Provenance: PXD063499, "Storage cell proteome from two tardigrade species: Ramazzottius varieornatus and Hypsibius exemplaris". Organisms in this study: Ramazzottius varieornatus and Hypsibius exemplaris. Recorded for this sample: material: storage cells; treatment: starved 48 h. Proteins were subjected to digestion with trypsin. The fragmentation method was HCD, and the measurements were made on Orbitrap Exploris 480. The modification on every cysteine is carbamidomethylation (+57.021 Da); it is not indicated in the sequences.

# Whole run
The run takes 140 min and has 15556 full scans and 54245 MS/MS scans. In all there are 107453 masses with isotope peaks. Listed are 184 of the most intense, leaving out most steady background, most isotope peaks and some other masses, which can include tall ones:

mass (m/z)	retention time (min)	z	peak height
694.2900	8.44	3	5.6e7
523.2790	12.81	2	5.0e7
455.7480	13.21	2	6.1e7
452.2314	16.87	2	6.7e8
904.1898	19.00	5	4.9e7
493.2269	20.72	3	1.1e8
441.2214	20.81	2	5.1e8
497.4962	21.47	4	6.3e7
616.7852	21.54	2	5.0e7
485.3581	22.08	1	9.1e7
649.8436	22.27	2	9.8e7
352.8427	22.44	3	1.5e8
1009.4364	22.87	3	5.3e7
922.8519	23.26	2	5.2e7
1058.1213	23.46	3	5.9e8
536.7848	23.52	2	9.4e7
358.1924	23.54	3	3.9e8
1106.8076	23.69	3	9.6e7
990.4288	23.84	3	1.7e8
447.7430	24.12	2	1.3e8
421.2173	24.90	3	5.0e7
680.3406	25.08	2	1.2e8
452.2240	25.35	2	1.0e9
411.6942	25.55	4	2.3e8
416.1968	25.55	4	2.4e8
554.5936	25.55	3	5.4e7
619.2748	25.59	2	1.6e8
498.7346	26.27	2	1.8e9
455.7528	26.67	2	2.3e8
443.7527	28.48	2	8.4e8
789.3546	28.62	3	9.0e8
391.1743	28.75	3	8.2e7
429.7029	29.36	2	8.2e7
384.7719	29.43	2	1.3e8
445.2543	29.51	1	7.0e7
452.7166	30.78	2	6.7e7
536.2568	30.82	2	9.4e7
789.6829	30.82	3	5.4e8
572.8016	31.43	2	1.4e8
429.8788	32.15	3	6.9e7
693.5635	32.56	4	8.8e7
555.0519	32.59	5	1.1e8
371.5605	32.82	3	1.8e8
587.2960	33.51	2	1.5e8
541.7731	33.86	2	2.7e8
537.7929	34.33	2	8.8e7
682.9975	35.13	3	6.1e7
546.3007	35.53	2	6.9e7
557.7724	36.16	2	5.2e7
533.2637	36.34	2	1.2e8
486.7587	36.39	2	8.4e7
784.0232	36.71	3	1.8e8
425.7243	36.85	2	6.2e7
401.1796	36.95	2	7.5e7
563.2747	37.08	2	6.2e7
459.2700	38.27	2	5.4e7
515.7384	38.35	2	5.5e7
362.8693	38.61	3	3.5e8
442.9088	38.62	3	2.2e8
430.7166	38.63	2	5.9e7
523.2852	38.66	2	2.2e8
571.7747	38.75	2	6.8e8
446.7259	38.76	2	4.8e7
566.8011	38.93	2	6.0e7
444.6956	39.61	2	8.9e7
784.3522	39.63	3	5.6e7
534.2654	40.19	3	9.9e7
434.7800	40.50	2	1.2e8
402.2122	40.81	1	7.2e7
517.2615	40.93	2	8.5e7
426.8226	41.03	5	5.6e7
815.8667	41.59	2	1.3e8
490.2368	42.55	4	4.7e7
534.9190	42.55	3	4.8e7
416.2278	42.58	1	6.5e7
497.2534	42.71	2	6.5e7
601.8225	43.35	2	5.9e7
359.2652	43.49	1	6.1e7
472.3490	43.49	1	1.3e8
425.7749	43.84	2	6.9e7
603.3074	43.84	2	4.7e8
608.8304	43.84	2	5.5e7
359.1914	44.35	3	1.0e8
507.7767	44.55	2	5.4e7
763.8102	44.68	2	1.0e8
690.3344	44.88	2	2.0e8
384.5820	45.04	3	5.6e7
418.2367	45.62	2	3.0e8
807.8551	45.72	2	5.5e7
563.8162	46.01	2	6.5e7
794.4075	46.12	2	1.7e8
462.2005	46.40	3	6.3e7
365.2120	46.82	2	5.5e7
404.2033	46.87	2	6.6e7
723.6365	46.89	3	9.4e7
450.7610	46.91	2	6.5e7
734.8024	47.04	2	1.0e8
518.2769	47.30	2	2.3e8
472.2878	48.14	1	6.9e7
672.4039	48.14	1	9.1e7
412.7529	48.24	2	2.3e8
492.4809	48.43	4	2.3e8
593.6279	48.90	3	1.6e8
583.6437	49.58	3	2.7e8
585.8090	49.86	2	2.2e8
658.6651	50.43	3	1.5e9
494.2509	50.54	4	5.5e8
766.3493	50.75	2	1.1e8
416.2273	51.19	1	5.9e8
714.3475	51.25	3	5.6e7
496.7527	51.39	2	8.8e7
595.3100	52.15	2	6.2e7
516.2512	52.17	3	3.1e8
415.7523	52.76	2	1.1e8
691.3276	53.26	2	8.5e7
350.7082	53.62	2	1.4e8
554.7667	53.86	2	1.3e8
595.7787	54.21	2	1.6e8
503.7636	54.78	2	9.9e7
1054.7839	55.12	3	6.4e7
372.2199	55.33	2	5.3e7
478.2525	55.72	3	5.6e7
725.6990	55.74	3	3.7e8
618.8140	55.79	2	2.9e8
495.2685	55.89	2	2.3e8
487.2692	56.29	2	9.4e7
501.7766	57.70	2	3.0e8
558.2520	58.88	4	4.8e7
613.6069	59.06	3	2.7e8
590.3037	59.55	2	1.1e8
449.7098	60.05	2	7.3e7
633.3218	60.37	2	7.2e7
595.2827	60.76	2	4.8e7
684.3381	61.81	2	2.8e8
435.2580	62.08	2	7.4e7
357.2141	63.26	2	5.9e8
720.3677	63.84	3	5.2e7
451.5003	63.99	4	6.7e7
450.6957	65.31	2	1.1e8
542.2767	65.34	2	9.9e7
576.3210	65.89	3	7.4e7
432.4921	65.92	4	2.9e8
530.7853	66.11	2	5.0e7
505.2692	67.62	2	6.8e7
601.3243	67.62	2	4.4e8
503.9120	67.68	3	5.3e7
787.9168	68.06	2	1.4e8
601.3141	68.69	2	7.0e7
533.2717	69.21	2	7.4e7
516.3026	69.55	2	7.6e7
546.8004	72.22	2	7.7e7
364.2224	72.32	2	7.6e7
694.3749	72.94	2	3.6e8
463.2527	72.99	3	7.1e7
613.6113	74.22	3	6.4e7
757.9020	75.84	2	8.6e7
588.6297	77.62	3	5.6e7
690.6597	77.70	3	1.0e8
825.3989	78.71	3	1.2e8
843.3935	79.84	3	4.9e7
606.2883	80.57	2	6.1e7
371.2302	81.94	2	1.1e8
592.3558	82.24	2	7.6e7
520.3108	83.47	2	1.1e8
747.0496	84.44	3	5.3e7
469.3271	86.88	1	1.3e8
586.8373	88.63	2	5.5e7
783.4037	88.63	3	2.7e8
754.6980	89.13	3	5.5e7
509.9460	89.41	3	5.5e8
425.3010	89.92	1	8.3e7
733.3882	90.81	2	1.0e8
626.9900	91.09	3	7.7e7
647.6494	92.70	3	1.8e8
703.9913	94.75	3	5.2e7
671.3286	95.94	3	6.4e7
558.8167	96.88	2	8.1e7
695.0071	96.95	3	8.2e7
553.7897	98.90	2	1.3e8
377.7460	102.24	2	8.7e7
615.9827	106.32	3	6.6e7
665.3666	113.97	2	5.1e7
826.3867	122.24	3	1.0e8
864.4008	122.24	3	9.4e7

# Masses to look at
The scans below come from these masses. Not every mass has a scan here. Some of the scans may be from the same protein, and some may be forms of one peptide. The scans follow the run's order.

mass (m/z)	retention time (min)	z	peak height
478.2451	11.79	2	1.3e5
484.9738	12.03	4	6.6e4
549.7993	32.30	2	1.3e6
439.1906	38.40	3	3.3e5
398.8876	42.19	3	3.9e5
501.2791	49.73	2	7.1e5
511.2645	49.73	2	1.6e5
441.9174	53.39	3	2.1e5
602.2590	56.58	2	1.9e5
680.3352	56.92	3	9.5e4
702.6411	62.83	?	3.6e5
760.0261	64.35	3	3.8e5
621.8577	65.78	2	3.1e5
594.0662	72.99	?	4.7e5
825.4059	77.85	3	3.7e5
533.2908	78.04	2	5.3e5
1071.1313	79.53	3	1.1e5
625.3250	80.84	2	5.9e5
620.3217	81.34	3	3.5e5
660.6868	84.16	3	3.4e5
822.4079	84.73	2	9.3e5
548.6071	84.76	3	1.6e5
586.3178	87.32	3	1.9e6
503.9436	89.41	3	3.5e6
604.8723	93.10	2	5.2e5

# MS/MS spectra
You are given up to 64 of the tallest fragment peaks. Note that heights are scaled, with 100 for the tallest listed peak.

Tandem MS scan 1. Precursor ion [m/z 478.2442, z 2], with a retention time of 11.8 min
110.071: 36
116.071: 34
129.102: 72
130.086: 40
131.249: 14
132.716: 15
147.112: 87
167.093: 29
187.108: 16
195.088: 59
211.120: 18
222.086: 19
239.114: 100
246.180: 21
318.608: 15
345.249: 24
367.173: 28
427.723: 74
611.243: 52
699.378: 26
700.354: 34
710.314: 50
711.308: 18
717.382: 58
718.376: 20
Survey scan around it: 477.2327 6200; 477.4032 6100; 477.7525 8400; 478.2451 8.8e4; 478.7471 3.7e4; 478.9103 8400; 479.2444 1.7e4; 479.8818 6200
Peaks accounted for:
110.071 H immonium
129.102 y1-18
130.086 y1-17
147.112 y1
211.120 a2
239.114 b2
246.180 y2
345.249 y3
367.173 b3
427.723 y7(2+)
611.243 b5
699.378 y6-18
700.354 y6-17
710.314 b6
717.382 y6
Potential peptides:
#1 THQEDVVK: fairly high, 95%
Protein: Uncharacterized protein (RvY_10063-1, A0A1D1VBH6)

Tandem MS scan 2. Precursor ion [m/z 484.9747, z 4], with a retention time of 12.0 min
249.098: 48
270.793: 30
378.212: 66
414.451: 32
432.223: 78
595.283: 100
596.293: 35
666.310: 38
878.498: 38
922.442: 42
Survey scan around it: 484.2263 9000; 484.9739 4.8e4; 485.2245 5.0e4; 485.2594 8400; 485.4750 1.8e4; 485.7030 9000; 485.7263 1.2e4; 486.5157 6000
Peaks accounted for:
249.098 b2-17
432.223 y3
595.283 y4
666.310 y5
922.442 y8
Potential peptides:
#1 QHQGGQGQGHGQAAYQER: low, 60%
#2 none of these: low, 40%
Protein: Eukaryotic translation initiation factor 3 subunit C (RvY_03405, A0A1D1UXC4), if the peptide is right

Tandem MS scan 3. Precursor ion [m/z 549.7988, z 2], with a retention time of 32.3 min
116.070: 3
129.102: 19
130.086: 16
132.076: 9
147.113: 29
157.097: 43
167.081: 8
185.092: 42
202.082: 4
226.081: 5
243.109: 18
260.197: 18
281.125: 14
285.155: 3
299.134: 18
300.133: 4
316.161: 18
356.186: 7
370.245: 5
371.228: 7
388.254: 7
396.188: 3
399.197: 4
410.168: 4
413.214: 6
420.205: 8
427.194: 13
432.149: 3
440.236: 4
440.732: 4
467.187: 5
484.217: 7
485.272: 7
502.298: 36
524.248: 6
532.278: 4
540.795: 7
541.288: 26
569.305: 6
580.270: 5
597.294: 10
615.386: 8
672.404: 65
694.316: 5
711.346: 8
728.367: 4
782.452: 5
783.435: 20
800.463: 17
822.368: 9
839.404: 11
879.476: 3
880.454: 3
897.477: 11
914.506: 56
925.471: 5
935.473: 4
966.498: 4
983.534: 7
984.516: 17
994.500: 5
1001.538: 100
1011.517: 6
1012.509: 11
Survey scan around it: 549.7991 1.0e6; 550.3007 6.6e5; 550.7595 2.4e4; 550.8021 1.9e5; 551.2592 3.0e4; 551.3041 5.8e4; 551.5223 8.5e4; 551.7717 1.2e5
Peaks accounted for:
129.102 y1-18
130.086 y1-17
147.113 y1
157.097 a2
167.081 b2-18
185.092 b2
202.082 internal SN
243.109 internal NQ
260.197 y2
281.125 b3-18
285.155 internal GIN
299.134 b3
300.133 internal NQG
370.245 y3-18
371.228 y3-17
388.254 y3
399.197 a4
410.168 b4-17
413.214 internal NQGI
427.194 b4
467.187 b5-17
484.217 b5
485.272 y4-17
502.298 y4
540.795 precursor-18(2+)
541.288 precursor-17(2+)
569.305 a6
580.270 b6-17
597.294 b6
615.386 y5
672.404 y6
694.316 b7-17
711.346 b7
783.435 y7-17
800.463 y7
822.368 b8-17
839.404 b8
897.477 y8-17
914.506 y8
983.534 y9-18
984.516 y9-17
1001.538 y9
Potential peptides:
#1 PSNQGINQLK: high, 99%
Protein: Ribosomal protein L15 (RvY_09404-1, A0A1D1VIB9)

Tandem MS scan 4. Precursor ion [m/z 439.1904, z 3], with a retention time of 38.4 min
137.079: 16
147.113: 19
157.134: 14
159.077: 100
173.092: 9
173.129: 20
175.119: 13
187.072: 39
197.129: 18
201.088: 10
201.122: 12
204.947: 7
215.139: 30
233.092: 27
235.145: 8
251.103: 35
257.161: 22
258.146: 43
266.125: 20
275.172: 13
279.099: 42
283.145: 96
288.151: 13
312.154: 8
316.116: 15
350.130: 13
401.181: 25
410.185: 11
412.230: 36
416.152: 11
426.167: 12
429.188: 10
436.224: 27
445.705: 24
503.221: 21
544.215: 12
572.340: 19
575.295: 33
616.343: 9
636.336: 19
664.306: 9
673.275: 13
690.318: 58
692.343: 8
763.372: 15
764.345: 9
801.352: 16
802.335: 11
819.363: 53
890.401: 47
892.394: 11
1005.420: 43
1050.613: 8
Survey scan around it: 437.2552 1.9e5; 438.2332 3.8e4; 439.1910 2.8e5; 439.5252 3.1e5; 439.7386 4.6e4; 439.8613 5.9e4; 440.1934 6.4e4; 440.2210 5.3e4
Peaks accounted for:
147.113 y1
159.077 internal DA-28
173.092 internal AE-28
187.072 internal DA
201.088 internal AE
251.103 internal YD-28
257.161 y2-18
258.146 y2-17
266.125 internal HQ
275.172 y2
279.099 internal YD
283.145 a2
288.151 y4(2+)
316.116 internal DAE
401.181 y6-18(2+)
410.185 y6(2+)
412.230 y3
426.167 b3
429.188 internal YHQ
445.705 y7(2+)
503.221 y8(2+)
544.215 internal DYHQ
575.295 y4
690.318 y5
801.352 y6-18
802.335 y6-17
819.363 y6
890.401 y7
1005.420 y8
Potential peptides:
#1 FYDAEDYHQK: high, 99%
Protein: peptide-methionine (S)-S-oxide reductase (RvY_07763-1, A0A1D1V3E3)

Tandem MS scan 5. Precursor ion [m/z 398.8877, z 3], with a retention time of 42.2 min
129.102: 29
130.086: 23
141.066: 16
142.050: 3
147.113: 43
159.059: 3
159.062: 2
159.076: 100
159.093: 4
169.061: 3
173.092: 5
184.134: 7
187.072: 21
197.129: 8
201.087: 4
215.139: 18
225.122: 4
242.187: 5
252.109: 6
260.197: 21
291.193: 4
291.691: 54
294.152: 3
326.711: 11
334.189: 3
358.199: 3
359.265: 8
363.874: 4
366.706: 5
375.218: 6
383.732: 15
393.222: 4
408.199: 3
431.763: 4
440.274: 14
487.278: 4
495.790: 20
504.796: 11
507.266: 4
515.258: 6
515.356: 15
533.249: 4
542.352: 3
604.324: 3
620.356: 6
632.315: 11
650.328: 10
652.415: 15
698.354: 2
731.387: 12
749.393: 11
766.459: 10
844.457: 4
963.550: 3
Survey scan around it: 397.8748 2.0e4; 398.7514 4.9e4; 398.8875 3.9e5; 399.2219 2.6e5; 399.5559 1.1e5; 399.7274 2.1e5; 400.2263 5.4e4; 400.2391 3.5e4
Peaks accounted for:
129.102 y1-18
130.086 y1-17
147.113 y1
159.076 a2
169.061 b2-18
173.092 internal AE-28
187.072 b2
201.087 internal AE
242.187 y2-18
252.109 internal NH
260.197 y2
326.711 y6(2+)
359.265 y3
375.218 y7-17(2+)
383.732 y7(2+)
393.222 internal HGVV
408.199 internal NHGV
431.763 y8-17(2+)
440.274 y8(2+)
495.790 y9-18(2+)
504.796 y9(2+)
515.356 y5
652.415 y6
766.459 y7
Potential peptides:
#1 DAEINHGVVLK: high, 99%
Protein: Eukaryotic translation initiation factor 3 subunit C (RvY_03405, A0A1D1UXC4)

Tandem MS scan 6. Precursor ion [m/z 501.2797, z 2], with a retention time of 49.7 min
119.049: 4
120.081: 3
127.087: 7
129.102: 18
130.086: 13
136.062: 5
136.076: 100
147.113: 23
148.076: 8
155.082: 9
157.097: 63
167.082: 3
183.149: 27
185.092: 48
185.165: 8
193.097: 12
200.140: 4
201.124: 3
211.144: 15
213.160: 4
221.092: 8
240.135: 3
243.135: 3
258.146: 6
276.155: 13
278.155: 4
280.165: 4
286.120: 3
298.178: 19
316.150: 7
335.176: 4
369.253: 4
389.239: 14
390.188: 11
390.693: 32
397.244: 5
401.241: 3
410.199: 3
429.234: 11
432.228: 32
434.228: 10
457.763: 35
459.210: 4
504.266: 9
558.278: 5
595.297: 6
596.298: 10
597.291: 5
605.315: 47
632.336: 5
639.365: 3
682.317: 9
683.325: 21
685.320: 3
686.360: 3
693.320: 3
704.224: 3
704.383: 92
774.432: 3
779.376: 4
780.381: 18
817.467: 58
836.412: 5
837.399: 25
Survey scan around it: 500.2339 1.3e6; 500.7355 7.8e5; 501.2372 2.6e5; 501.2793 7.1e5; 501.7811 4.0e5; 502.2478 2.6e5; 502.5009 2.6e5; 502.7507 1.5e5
Peaks accounted for:
129.102 y1-18
130.086 y1-17
147.113 y1
157.097 a2
167.082 b2-18
183.149 internal PI-28
185.092 b2
185.165 internal IV-28
201.124 internal VT
211.144 internal PI
213.160 internal IV
243.135 internal IE
258.146 y2-18
276.155 y2
280.165 b3-18
298.178 b3
316.150 internal VTD
389.239 y3
397.244 b4
429.234 internal IVTD
457.763 y8(2+)
459.210 internal TDIE
504.266 y4
605.315 y5
704.383 y6
817.467 y7
Potential peptides:
#1 SPIVTDIEK: high, 99%
Protein: peptide-methionine (S)-S-oxide reductase (RvY_07763-1, A0A1D1V3E3)

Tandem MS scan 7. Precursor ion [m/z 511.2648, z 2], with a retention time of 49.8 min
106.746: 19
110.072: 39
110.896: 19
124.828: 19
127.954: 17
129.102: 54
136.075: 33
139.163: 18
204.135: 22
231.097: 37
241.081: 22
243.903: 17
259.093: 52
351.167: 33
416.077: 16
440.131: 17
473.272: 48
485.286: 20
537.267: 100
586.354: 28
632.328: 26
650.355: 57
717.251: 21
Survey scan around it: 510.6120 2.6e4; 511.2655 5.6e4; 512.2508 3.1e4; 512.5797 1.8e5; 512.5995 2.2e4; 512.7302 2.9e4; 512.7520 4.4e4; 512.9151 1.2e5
Peaks accounted for:
129.102 y1-18
204.135 y2
231.097 a2
241.081 b2-18
259.093 b2
351.167 y3
473.272 y5-64
537.267 y5
586.354 y6-64
650.355 y6
Potential peptides:
#1 EEILSVM[Oxidation]GK: fairly high, 90%
Protein: Eukaryotic translation initiation factor 3 subunit C (RvY_03405, A0A1D1UXC4)

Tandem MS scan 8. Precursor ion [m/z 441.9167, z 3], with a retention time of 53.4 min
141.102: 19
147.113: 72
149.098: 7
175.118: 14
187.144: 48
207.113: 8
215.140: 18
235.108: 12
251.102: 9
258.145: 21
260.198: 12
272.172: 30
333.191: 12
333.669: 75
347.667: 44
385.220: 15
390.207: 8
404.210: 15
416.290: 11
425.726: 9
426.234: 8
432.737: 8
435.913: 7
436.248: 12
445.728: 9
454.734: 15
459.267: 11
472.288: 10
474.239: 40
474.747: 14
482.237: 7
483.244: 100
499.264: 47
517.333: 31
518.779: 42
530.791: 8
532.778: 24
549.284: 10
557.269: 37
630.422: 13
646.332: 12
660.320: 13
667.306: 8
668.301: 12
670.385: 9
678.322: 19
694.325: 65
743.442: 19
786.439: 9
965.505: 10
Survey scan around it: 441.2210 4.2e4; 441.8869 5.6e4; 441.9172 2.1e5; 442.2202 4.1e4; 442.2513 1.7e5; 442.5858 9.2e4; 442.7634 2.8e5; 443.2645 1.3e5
Peaks accounted for:
147.113 y1
187.144 internal LT-28
215.140 internal LT
258.145 internal TGV
260.198 y2
347.667 b6(2+)
385.220 internal RLD
404.210 b7(2+)
416.290 y4
435.913 precursor-18(3+)
445.728 b8-18(2+)
454.734 b8(2+)
474.239 b9-18(2+)
483.244 b9(2+)
517.333 y5
532.778 b10(2+)
557.269 b5
630.422 y6
694.325 b6
Potential peptides:
#1 DGRLDHLTGVIK: fairly high, 95%
Protein: Uncharacterized protein (RvY_12009, A0A1D1VI30)

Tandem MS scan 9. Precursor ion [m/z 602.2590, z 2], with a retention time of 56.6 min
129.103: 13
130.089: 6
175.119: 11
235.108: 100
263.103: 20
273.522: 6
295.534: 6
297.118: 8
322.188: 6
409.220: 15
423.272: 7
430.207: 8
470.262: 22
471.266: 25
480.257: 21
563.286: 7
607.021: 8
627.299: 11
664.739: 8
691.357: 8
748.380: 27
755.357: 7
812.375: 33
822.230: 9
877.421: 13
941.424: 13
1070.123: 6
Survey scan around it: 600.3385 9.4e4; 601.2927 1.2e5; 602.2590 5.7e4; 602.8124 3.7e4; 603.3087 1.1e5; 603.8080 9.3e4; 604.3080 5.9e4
Peaks accounted for:
175.119 y1
235.108 a2
263.103 b2
322.188 y2
409.220 y3
480.257 y4
627.299 y5
691.357 y6-64
748.380 y7-64
755.357 y6
812.375 y7
877.421 y8-64
941.424 y8
Potential peptides:
#1 DFEGQM[Oxidation]ASFR: high, 99%
Protein: Eukaryotic translation initiation factor 3 subunit C (RvY_03405, A0A1D1UXC4)

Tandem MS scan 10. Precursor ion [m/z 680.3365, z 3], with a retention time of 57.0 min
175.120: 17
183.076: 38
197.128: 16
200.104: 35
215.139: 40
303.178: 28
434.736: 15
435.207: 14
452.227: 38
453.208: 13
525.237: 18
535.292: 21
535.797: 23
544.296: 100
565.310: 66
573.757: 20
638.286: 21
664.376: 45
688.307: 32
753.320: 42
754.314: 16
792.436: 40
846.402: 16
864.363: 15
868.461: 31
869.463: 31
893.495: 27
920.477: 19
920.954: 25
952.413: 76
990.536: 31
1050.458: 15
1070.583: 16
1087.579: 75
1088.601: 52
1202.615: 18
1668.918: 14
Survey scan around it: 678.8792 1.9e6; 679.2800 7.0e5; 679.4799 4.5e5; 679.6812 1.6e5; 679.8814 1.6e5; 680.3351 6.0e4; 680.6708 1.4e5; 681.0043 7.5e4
Peaks accounted for:
175.120 y1
183.076 b2-17
200.104 b2
435.207 y3-17
452.227 y3
525.237 b10(2+)
535.292 y9-18(2+)
535.797 y9-18(2+) M+1
544.296 y9(2+)
565.310 y4
573.757 b11(2+)
664.376 y5
688.307 b13(2+)
792.436 y6
893.495 y7
952.413 b9
990.536 y8
1070.583 y9-17
1087.579 y9
1202.615 y10
Potential peptides:
#1 AQDNISHADPPTQVLYNR: high, 99%
Protein: Eukaryotic translation initiation factor 3 subunit C (RvY_03405, A0A1D1UXC4)

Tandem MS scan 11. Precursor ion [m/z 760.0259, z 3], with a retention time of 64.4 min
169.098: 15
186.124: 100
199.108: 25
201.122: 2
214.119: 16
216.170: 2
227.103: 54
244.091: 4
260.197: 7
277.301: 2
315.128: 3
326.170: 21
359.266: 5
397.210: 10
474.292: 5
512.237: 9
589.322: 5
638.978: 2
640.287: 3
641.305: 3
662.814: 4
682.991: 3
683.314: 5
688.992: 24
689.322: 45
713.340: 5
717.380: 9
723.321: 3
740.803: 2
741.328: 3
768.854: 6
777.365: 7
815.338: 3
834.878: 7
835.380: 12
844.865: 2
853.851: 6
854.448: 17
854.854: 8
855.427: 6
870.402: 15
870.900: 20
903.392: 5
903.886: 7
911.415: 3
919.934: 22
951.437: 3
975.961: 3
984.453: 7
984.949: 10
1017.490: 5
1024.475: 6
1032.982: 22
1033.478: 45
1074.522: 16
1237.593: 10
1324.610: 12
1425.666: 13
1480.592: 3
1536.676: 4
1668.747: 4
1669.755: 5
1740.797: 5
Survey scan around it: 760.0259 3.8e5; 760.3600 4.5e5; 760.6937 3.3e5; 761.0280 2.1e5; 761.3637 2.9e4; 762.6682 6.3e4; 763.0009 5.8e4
Peaks accounted for:
186.124 a2
199.108 internal PE-28
214.119 b2
227.103 internal PE
244.091 internal DQ
260.197 y2
315.128 internal ADQ
326.170 internal VPE
359.266 y3
397.210 internal PEVA
474.292 y4
512.237 internal PEVAD
589.322 y5
662.814 y11(2+)
688.992 y18(3+)
689.322 y18(3+) M+1
713.340 y12(2+)
717.380 y6
768.854 y13-17(2+)
777.365 y13(2+)
834.878 y14(2+)
835.380 y14(2+) M+1
854.448 y7
870.402 y15(2+)
870.900 y15(2+) M+1
911.415 y16-17(2+)
919.934 y16(2+)
984.453 y17(2+)
984.949 y17(2+) M+1
1017.490 y8
1032.982 y18(2+)
1033.478 y18(2+) M+1
1074.522 y9
1237.593 y10
1324.610 y11
1425.666 y12
1668.747 y14
1669.755 y14 M+1
Potential peptides:
#1 NVPEVADQTSYGYHQDDVIK: high, 99%
Protein: Uncharacterized protein (RvY_10063-1, A0A1D1VBH6)

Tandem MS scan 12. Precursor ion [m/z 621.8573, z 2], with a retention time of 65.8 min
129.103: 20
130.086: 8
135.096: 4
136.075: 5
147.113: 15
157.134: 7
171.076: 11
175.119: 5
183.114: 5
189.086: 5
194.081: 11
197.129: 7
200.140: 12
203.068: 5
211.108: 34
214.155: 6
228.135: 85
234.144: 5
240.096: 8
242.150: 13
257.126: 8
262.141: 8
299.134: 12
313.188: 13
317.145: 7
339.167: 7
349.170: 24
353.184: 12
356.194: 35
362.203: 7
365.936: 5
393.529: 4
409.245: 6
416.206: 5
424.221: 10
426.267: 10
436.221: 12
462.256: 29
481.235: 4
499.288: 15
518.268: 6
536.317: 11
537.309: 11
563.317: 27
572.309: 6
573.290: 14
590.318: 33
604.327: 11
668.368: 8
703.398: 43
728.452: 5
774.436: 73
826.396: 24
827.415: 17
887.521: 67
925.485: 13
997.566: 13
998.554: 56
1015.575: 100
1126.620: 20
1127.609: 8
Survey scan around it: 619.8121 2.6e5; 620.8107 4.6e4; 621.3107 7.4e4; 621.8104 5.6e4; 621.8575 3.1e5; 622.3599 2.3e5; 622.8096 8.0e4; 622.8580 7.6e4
Peaks accounted for:
129.103 y1-18
130.086 y1-17
147.113 y1
200.140 a2
203.068 internal SD
211.108 b2-17
214.155 internal QL-28
228.135 b2
242.150 internal QL
257.126 internal QQ
262.141 y2
313.188 internal QLA
339.167 b3-17
349.170 y3
356.194 b3
462.256 y4
499.288 y9-18(2+)
563.317 y10-18(2+)
572.309 y5-18
573.290 y5-17
590.318 y5
703.398 y6
774.436 y7
887.521 y8
997.566 y9-18
998.554 y9-17
1015.575 y9
1126.620 y10-17
Potential peptides:
#1 VQQLALQLSDK: high, 99%
Protein: Eukaryotic translation initiation factor 3 subunit C (RvY_03405, A0A1D1UXC4)

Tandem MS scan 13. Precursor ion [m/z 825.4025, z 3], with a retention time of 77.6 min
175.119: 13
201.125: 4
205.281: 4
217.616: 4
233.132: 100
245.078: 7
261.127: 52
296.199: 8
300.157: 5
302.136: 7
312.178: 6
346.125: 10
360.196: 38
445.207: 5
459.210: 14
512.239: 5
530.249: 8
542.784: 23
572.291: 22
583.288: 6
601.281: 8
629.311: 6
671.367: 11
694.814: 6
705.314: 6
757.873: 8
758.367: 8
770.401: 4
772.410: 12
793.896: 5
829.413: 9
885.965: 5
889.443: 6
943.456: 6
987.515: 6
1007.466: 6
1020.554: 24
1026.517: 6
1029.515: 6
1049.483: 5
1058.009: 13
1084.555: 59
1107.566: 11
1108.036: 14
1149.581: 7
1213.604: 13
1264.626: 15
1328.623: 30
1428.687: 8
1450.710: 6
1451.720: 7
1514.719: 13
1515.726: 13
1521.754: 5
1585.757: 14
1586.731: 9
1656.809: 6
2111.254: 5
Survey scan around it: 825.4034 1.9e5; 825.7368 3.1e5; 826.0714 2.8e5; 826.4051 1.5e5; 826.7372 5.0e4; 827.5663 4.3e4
Peaks accounted for:
175.119 y1
201.125 internal VT
233.132 a2
245.078 internal ED
261.127 b2
296.199 b3-64
300.157 internal DLA
302.136 internal SVD
312.178 y2
346.125 internal TED
360.196 b3
459.210 y3
542.784 y9(2+)
572.291 y4
671.367 y5
705.314 b6
757.873 y13(2+)
772.410 y6
889.443 b8
987.515 y8
1007.466 y18(2+)
1020.554 y9-64
1049.483 y19-17(2+)
1058.009 y19(2+)
1084.555 y9
1213.604 y10
1264.626 y11-64
1328.623 y11
1514.719 y13
1515.726 y13 M+1
1585.757 y14
1656.809 y15
Potential peptides:
#1 M[Oxidation]IVTEDLAASVDEPSQTVIM[Oxidation]HR: high, 99%
Protein: Eukaryotic translation initiation factor 3 subunit C (RvY_03405, A0A1D1UXC4)

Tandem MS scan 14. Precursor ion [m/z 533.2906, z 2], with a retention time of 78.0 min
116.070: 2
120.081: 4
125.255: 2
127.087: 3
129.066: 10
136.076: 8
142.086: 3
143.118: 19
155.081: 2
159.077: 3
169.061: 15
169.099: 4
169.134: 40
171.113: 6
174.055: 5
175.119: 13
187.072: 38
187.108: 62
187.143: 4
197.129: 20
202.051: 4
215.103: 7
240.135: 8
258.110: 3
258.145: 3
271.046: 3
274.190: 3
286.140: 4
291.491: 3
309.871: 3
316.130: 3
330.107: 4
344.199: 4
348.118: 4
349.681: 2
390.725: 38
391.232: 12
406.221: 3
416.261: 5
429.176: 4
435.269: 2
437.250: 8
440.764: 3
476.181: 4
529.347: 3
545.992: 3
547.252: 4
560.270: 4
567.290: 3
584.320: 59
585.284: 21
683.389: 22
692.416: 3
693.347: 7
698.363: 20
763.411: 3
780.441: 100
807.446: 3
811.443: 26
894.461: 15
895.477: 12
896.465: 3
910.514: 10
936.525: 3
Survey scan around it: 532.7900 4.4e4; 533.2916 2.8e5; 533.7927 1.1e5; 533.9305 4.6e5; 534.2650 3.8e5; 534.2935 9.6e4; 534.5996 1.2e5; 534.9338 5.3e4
Peaks accounted for:
120.081 F immonium
136.076 Y immonium
159.077 a2
169.061 b2-18
169.134 internal VP-28
175.119 y1
187.072 b2
197.129 internal VP
258.145 a3
274.190 y2
286.140 b3
344.199 internal PVF
390.725 y6(2+)
437.250 y3
567.290 y4-17
584.320 y4
683.389 y5
763.411 y6-17
780.441 y6
936.525 y8
Potential peptides:
#1 EGVPVFYVR: high, 99%
Protein: Eukaryotic translation initiation factor 3 subunit C (RvY_03405, A0A1D1UXC4)

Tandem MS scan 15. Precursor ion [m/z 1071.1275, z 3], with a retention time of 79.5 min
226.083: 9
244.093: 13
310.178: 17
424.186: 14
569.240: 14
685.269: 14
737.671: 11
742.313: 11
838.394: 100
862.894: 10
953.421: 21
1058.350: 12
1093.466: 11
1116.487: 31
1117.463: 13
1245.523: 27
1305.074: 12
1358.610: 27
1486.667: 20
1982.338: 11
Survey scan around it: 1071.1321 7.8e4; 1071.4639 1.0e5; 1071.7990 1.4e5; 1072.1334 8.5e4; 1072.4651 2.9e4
Peaks accounted for:
226.083 b2-18
244.093 b2
310.178 y2
424.186 b4-18
838.394 y7
953.421 y8
1116.487 y9
1245.523 y10
1358.610 y11
1486.667 y12
Potential peptides:
#1 ENPTYYSM[Oxidation]GDHTEAIQIEYDPSQTDYK: fairly high, 90%
Protein: peptide-methionine (S)-S-oxide reductase (RvY_07763-1, A0A1D1V3E3)

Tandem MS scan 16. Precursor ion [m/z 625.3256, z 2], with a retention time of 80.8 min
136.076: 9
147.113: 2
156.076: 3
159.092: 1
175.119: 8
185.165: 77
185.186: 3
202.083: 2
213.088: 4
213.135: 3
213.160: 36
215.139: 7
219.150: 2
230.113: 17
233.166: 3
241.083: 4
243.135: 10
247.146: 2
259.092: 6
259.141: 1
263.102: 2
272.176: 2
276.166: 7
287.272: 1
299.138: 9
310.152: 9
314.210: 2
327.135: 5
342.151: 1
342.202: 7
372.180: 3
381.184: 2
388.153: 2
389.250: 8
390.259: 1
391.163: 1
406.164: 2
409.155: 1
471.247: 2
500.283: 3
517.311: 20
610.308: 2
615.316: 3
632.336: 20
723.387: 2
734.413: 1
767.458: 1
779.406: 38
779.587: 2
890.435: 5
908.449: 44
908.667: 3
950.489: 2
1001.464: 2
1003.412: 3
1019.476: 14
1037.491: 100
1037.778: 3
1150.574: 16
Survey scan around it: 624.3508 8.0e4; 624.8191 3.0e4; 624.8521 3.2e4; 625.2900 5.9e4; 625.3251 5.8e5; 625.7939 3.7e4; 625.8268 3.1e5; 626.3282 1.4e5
Peaks accounted for:
175.119 y1
185.165 a2
213.160 b2
215.139 internal LT
241.083 internal EE-18
243.135 internal LE
259.092 internal EE
259.141 y2-17
263.102 internal FD
276.166 y2
314.210 a3
342.202 b3
372.180 internal LEE
388.153 internal EEF-18
389.250 y3
391.163 internal FDQ
406.164 internal EEF
471.247 b4
500.283 y4-17
517.311 y4
615.316 y5-17
632.336 y5
779.406 y6
890.435 y7-18
908.449 y7
1019.476 y8-18
1037.491 y8
1150.574 y9
Potential peptides:
#1 VLEEFDQLTR: high, 99%
Protein: Eukaryotic translation initiation factor 3 subunit C (RvY_03405, A0A1D1UXC4)

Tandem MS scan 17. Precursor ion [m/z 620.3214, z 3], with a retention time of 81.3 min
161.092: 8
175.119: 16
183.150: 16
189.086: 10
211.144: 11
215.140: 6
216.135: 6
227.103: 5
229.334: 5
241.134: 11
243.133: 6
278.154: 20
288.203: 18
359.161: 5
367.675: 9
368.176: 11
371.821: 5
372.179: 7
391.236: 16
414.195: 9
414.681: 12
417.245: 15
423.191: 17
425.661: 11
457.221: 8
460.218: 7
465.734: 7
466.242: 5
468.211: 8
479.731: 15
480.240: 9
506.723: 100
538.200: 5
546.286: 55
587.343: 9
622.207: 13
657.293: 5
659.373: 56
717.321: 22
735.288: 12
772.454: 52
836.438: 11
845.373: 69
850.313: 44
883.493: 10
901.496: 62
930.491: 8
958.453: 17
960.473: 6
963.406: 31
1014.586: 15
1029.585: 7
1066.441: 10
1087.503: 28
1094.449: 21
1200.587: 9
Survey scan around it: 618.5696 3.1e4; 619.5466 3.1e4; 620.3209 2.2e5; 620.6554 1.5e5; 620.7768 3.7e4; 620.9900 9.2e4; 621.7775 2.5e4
Peaks accounted for:
161.092 a2
175.119 y1
189.086 b2
215.140 internal IE-28
243.133 internal IE
288.203 y2
359.161 b6(2+)
372.179 internal IEE
414.681 b7-17(2+)
417.245 y3
423.191 b7(2+)
460.218 b4
479.731 b8(2+)
546.286 y4
659.373 y5
717.321 b6
772.454 y6
845.373 b7
883.493 y7-18
901.496 y7
958.453 b8
1014.586 y8
1087.503 b9
1200.587 b10
Potential peptides:
#1 STDRQEQIELIEELR: high, 99%
Protein: Eukaryotic translation initiation factor 3 subunit C (RvY_03405, A0A1D1UXC4)

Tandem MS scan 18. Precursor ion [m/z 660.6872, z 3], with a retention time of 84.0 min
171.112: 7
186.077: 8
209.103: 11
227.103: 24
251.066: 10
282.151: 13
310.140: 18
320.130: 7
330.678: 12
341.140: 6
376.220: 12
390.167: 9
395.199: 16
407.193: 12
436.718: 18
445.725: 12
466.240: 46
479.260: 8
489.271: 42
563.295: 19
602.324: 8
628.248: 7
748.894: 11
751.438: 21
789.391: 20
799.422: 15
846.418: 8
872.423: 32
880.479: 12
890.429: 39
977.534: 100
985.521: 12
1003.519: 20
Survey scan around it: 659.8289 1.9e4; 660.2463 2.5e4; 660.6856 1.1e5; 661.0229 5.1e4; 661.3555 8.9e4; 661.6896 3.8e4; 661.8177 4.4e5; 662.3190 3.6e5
Peaks accounted for:
209.103 b2
227.103 internal PE
282.151 b6(2+)
330.678 b7(2+)
376.220 y4
390.167 internal PEY
395.199 b8(2+)
436.718 b9-18(2+)
445.725 b9(2+)
466.240 b5
489.271 y9(2+)
563.295 b6
602.324 internal PEYVI
751.438 y7
789.391 b8
872.423 b9-18
880.479 y8
977.534 y9
985.521 b10-18
1003.519 b10
Potential peptides:
#1 HALSGPPETLPEYVIAASK: high, 99%
Protein: Eukaryotic translation initiation factor 3 subunit C (RvY_03405, A0A1D1UXC4)

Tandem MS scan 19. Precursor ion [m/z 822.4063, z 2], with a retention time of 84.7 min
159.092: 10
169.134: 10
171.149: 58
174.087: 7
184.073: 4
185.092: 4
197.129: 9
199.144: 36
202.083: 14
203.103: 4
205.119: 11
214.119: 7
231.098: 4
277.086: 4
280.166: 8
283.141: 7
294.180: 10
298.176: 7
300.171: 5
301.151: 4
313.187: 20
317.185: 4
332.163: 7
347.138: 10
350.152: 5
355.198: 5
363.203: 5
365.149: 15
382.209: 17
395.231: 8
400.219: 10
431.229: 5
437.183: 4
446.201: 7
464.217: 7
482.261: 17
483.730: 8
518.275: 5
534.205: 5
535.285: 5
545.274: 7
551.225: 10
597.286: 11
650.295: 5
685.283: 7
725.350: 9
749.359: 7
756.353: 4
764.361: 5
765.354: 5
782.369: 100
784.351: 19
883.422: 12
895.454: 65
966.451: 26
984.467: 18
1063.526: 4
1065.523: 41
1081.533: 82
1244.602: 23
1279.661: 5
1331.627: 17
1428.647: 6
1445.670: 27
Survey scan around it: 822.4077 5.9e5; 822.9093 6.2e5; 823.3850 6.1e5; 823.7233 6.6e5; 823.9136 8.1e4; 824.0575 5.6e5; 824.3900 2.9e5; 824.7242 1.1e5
Peaks accounted for:
159.092 W immonium
171.149 a2
174.087 internal NS-28
184.073 internal NS-18
199.144 b2
202.083 internal NS
214.119 internal VN
283.141 internal VNS-18
294.180 y2
300.171 internal WI
301.151 internal VNS
313.187 b3
347.138 internal NSY-18
350.152 internal YW
365.149 internal NSY
382.209 b4-18
395.231 y3
400.219 b4
437.183 internal SYW
464.217 internal VNSY
482.261 y4
545.274 b5-18
551.225 internal NSYW
597.286 y5
725.350 y6
749.359 b6
764.361 y7-18
782.369 y7
895.454 y8
1063.526 y9-18
1081.533 y9
1244.602 y10
1331.627 y11
1428.647 y12-17
1445.670 y12
Potential peptides:
#1 VVNSYWIGQDSTFK: high, 99%
Protein: Ribosomal protein L15 (RvY_09404-1, A0A1D1VIB9)

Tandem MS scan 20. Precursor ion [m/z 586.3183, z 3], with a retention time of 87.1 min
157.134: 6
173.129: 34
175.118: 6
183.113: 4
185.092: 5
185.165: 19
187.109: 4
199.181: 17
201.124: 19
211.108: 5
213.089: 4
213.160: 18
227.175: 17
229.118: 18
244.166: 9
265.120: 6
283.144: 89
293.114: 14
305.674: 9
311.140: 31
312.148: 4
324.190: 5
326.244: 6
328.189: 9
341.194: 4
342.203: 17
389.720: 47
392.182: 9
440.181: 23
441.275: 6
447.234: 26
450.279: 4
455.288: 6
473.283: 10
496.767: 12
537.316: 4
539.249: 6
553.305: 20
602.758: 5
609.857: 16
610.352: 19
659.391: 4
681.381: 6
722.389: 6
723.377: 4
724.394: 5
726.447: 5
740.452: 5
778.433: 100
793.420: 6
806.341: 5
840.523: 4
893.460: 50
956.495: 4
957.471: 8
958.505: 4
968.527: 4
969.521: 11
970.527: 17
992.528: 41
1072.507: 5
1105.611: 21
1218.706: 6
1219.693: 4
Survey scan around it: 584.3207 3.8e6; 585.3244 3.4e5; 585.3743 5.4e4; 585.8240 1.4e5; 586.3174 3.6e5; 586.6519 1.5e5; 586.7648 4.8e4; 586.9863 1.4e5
Peaks accounted for:
175.118 y1
185.092 internal DP-28
185.165 internal VI-28
199.181 internal IL-28
201.124 internal EV-28
211.108 internal EV-18
213.089 internal DP
213.160 internal VI
227.175 internal IL
229.118 internal EV
265.120 internal YE-28
283.144 a2
293.114 internal YE
305.674 y5(2+)
311.140 b2
324.190 internal EVI-18
326.244 internal VIL
328.189 internal LVD
341.194 y6(2+)
342.203 internal EVI
389.720 y7(2+)
392.182 internal YEV
440.181 b3
447.234 y8(2+)
455.288 internal EVIL
473.283 y4
496.767 y9(2+)
539.249 b4
553.305 y10(2+)
609.857 y11(2+)
659.391 y12(2+)
681.381 y6
778.433 y7
893.460 y8
992.528 y9
1105.611 y10
1218.706 y11
Potential peptides:
#1 FYEVILVDPAHNAIR: high, 99%
Protein: Ribosomal protein L15 (RvY_09404-1, A0A1D1VIB9)

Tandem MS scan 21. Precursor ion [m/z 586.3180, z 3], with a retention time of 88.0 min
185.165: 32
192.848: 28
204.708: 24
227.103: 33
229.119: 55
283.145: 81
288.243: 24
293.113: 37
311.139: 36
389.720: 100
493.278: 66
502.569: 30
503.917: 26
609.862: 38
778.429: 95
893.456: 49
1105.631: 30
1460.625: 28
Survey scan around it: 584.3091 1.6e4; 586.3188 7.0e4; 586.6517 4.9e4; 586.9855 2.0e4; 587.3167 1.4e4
Same precursor as scan 20. Shared peaks include that scan's b2, y7, y7(2+), y8, y10 and y11(2+).
Peaks accounted for:
229.119 internal EV
283.145 a2
293.113 internal YE
311.139 b2
389.720 y7(2+)
609.862 y11(2+)
778.429 y7
893.456 y8
1105.631 y10
Potential peptides:
#1 FYEVILVDPAHNAIR: fairly high, 90%
Protein: Ribosomal protein L15 (RvY_09404-1, A0A1D1VIB9)

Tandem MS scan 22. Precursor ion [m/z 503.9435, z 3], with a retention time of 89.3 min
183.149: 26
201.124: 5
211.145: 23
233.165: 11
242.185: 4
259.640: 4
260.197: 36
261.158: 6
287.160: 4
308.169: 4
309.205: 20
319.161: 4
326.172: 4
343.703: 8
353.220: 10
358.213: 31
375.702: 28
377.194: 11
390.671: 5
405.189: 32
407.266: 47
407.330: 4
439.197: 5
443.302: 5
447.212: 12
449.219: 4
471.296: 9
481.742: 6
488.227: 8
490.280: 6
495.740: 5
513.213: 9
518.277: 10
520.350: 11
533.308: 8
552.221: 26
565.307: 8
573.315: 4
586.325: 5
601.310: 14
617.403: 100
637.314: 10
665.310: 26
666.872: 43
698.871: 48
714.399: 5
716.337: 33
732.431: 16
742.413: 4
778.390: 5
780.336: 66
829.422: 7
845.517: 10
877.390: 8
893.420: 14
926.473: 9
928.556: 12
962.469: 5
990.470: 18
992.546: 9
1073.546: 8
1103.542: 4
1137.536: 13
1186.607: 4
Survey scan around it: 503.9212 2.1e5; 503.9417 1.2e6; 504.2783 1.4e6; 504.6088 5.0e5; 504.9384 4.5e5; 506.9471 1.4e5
Peaks accounted for:
242.185 y2-18
260.197 y2
309.205 y5(2+)
358.213 internal PFI
471.296 internal PFII
520.350 y4
617.403 y5
829.422 b8-64
893.420 b8
926.473 b9-64
990.470 b9
1073.546 b10-64
1137.536 b10
Potential peptides:
#1 M[Oxidation]VSFNINAPFIIK: very low, 25%
#2 none of these: medium, 75%
Protein: Ricin B lectin domain-containing protein (BV898_03195, A0A1W0X5T5, Hypsibius exemplaris), if the peptide is right

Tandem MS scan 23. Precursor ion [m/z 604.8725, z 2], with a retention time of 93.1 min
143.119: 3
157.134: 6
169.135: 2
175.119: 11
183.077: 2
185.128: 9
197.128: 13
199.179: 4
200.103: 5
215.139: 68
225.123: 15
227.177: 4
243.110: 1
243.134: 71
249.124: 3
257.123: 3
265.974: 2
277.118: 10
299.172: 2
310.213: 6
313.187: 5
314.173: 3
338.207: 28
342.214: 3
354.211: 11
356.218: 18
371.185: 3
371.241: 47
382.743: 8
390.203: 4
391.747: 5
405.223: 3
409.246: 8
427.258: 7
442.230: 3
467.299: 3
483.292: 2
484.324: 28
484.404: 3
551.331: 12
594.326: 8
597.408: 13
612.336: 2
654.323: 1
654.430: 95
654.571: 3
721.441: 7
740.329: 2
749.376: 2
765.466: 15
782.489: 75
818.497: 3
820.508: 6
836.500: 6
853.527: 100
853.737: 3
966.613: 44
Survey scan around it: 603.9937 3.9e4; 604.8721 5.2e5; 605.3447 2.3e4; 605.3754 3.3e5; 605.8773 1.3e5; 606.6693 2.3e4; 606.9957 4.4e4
Peaks accounted for:
157.134 internal LA-28
169.135 internal PV-28
175.119 y1
185.128 internal LA
197.128 internal PV
199.179 internal LL-28
200.103 internal AQ
215.139 a2
225.123 b2-18
227.177 internal LL
243.134 b2
257.123 internal AQG
299.172 internal QGL
310.213 internal LPV
313.187 internal LAQ
338.207 b3-18
354.211 y3-17
356.218 b3
371.241 y3
391.747 y7(2+)
409.246 b4-18
427.258 b4
467.299 y4-17
484.324 y4
594.326 b6-18
597.408 y5
612.336 b6
654.430 y6
765.466 y7-17
782.489 y7
836.500 y8-17
853.527 y8
966.613 y9
Potential peptides:
#1 ELLAQGLLPVR: high, 99%
Protein: Eukaryotic translation initiation factor 3 subunit C (RvY_03405, A0A1D1UXC4)

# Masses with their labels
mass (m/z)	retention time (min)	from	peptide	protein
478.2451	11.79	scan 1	THQEDVVK	Uncharacterized protein (A0A1D1VBH6)
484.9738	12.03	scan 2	QHQGGQGQGHGQAAYQER (uncertain)	Eukaryotic translation initiation factor 3 subunit C (A0A1D1UXC4), if the peptide is right
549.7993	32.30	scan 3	PSNQGINQLK	Ribosomal protein L15 (A0A1D1VIB9)
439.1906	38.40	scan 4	FYDAEDYHQK	peptide-methionine (S)-S-oxide reductase (A0A1D1V3E3)
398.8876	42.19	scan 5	DAEINHGVVLK	Eukaryotic translation initiation factor 3 subunit C (A0A1D1UXC4)
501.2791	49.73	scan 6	SPIVTDIEK	peptide-methionine (S)-S-oxide reductase (A0A1D1V3E3)
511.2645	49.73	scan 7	EEILSVM[Oxidation]GK	Eukaryotic translation initiation factor 3 subunit C (A0A1D1UXC4)
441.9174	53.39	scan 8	DGRLDHLTGVIK	Uncharacterized protein (A0A1D1VI30)
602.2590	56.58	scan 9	DFEGQM[Oxidation]ASFR	Eukaryotic translation initiation factor 3 subunit C (A0A1D1UXC4)
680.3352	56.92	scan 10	AQDNISHADPPTQVLYNR	Eukaryotic translation initiation factor 3 subunit C (A0A1D1UXC4)
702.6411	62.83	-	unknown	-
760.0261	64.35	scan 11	NVPEVADQTSYGYHQDDVIK	Uncharacterized protein (A0A1D1VBH6)
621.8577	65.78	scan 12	VQQLALQLSDK	Eukaryotic translation initiation factor 3 subunit C (A0A1D1UXC4)
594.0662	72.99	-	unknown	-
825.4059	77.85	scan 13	M[Oxidation]IVTEDLAASVDEPSQTVIM[Oxidation]HR	Eukaryotic translation initiation factor 3 subunit C (A0A1D1UXC4)
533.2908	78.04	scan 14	EGVPVFYVR	Eukaryotic translation initiation factor 3 subunit C (A0A1D1UXC4)
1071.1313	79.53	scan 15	ENPTYYSM[Oxidation]GDHTEAIQIEYDPSQTDYK	peptide-methionine (S)-S-oxide reductase (A0A1D1V3E3)
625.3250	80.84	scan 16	VLEEFDQLTR	Eukaryotic translation initiation factor 3 subunit C (A0A1D1UXC4)
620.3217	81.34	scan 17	STDRQEQIELIEELR	Eukaryotic translation initiation factor 3 subunit C (A0A1D1UXC4)
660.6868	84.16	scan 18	HALSGPPETLPEYVIAASK	Eukaryotic translation initiation factor 3 subunit C (A0A1D1UXC4)
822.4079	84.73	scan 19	VVNSYWIGQDSTFK	Ribosomal protein L15 (A0A1D1VIB9)
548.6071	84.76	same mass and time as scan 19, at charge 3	VVNSYWIGQDSTFK	Ribosomal protein L15 (A0A1D1VIB9)
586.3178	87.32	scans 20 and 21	FYEVILVDPAHNAIR	Ribosomal protein L15 (A0A1D1VIB9)
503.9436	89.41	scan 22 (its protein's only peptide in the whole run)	M[Oxidation]VSFNINAPFIIK (only a guess)	Ricin B lectin domain-containing protein (A0A1W0X5T5), if the peptide is right (rests on one peptide)
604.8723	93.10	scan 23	ELLAQGLLPVR	Eukaryotic translation initiation factor 3 subunit C (A0A1D1UXC4)

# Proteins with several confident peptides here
- Scans 1 and 11: 2 peptides of Uncharacterized protein (RvY_10063-1, A0A1D1VBH6). These scans cover residues 147-166 and 173-180 of its 185 residues.
- Scans 3, 19, 20 and 21: 3 peptides of Ribosomal protein L15 (RvY_09404-1, A0A1D1VIB9). These scans cover residues 84-93 and 115-143 of its 204 residues.
- Scans 4, 6 and 15: 3 peptides of peptide-methionine (S)-S-oxide reductase (RvY_07763-1, A0A1D1V3E3). These scans cover residues 73-99, 147-155 and 159-168 of its 241 residues.
- Scans 5, 7, 9, 10, 12, 13, 14, 16, 17, 18 and 23: 11 peptides of Eukaryotic translation initiation factor 3 subunit C (RvY_03405, A0A1D1UXC4). These scans cover residues 78-87, 99-107, 147-156, 293-303, 316-330, 558-575, 608-618, 688-706, 780-810 and 816-826 of its 914 residues. Scan 2 may belong here too.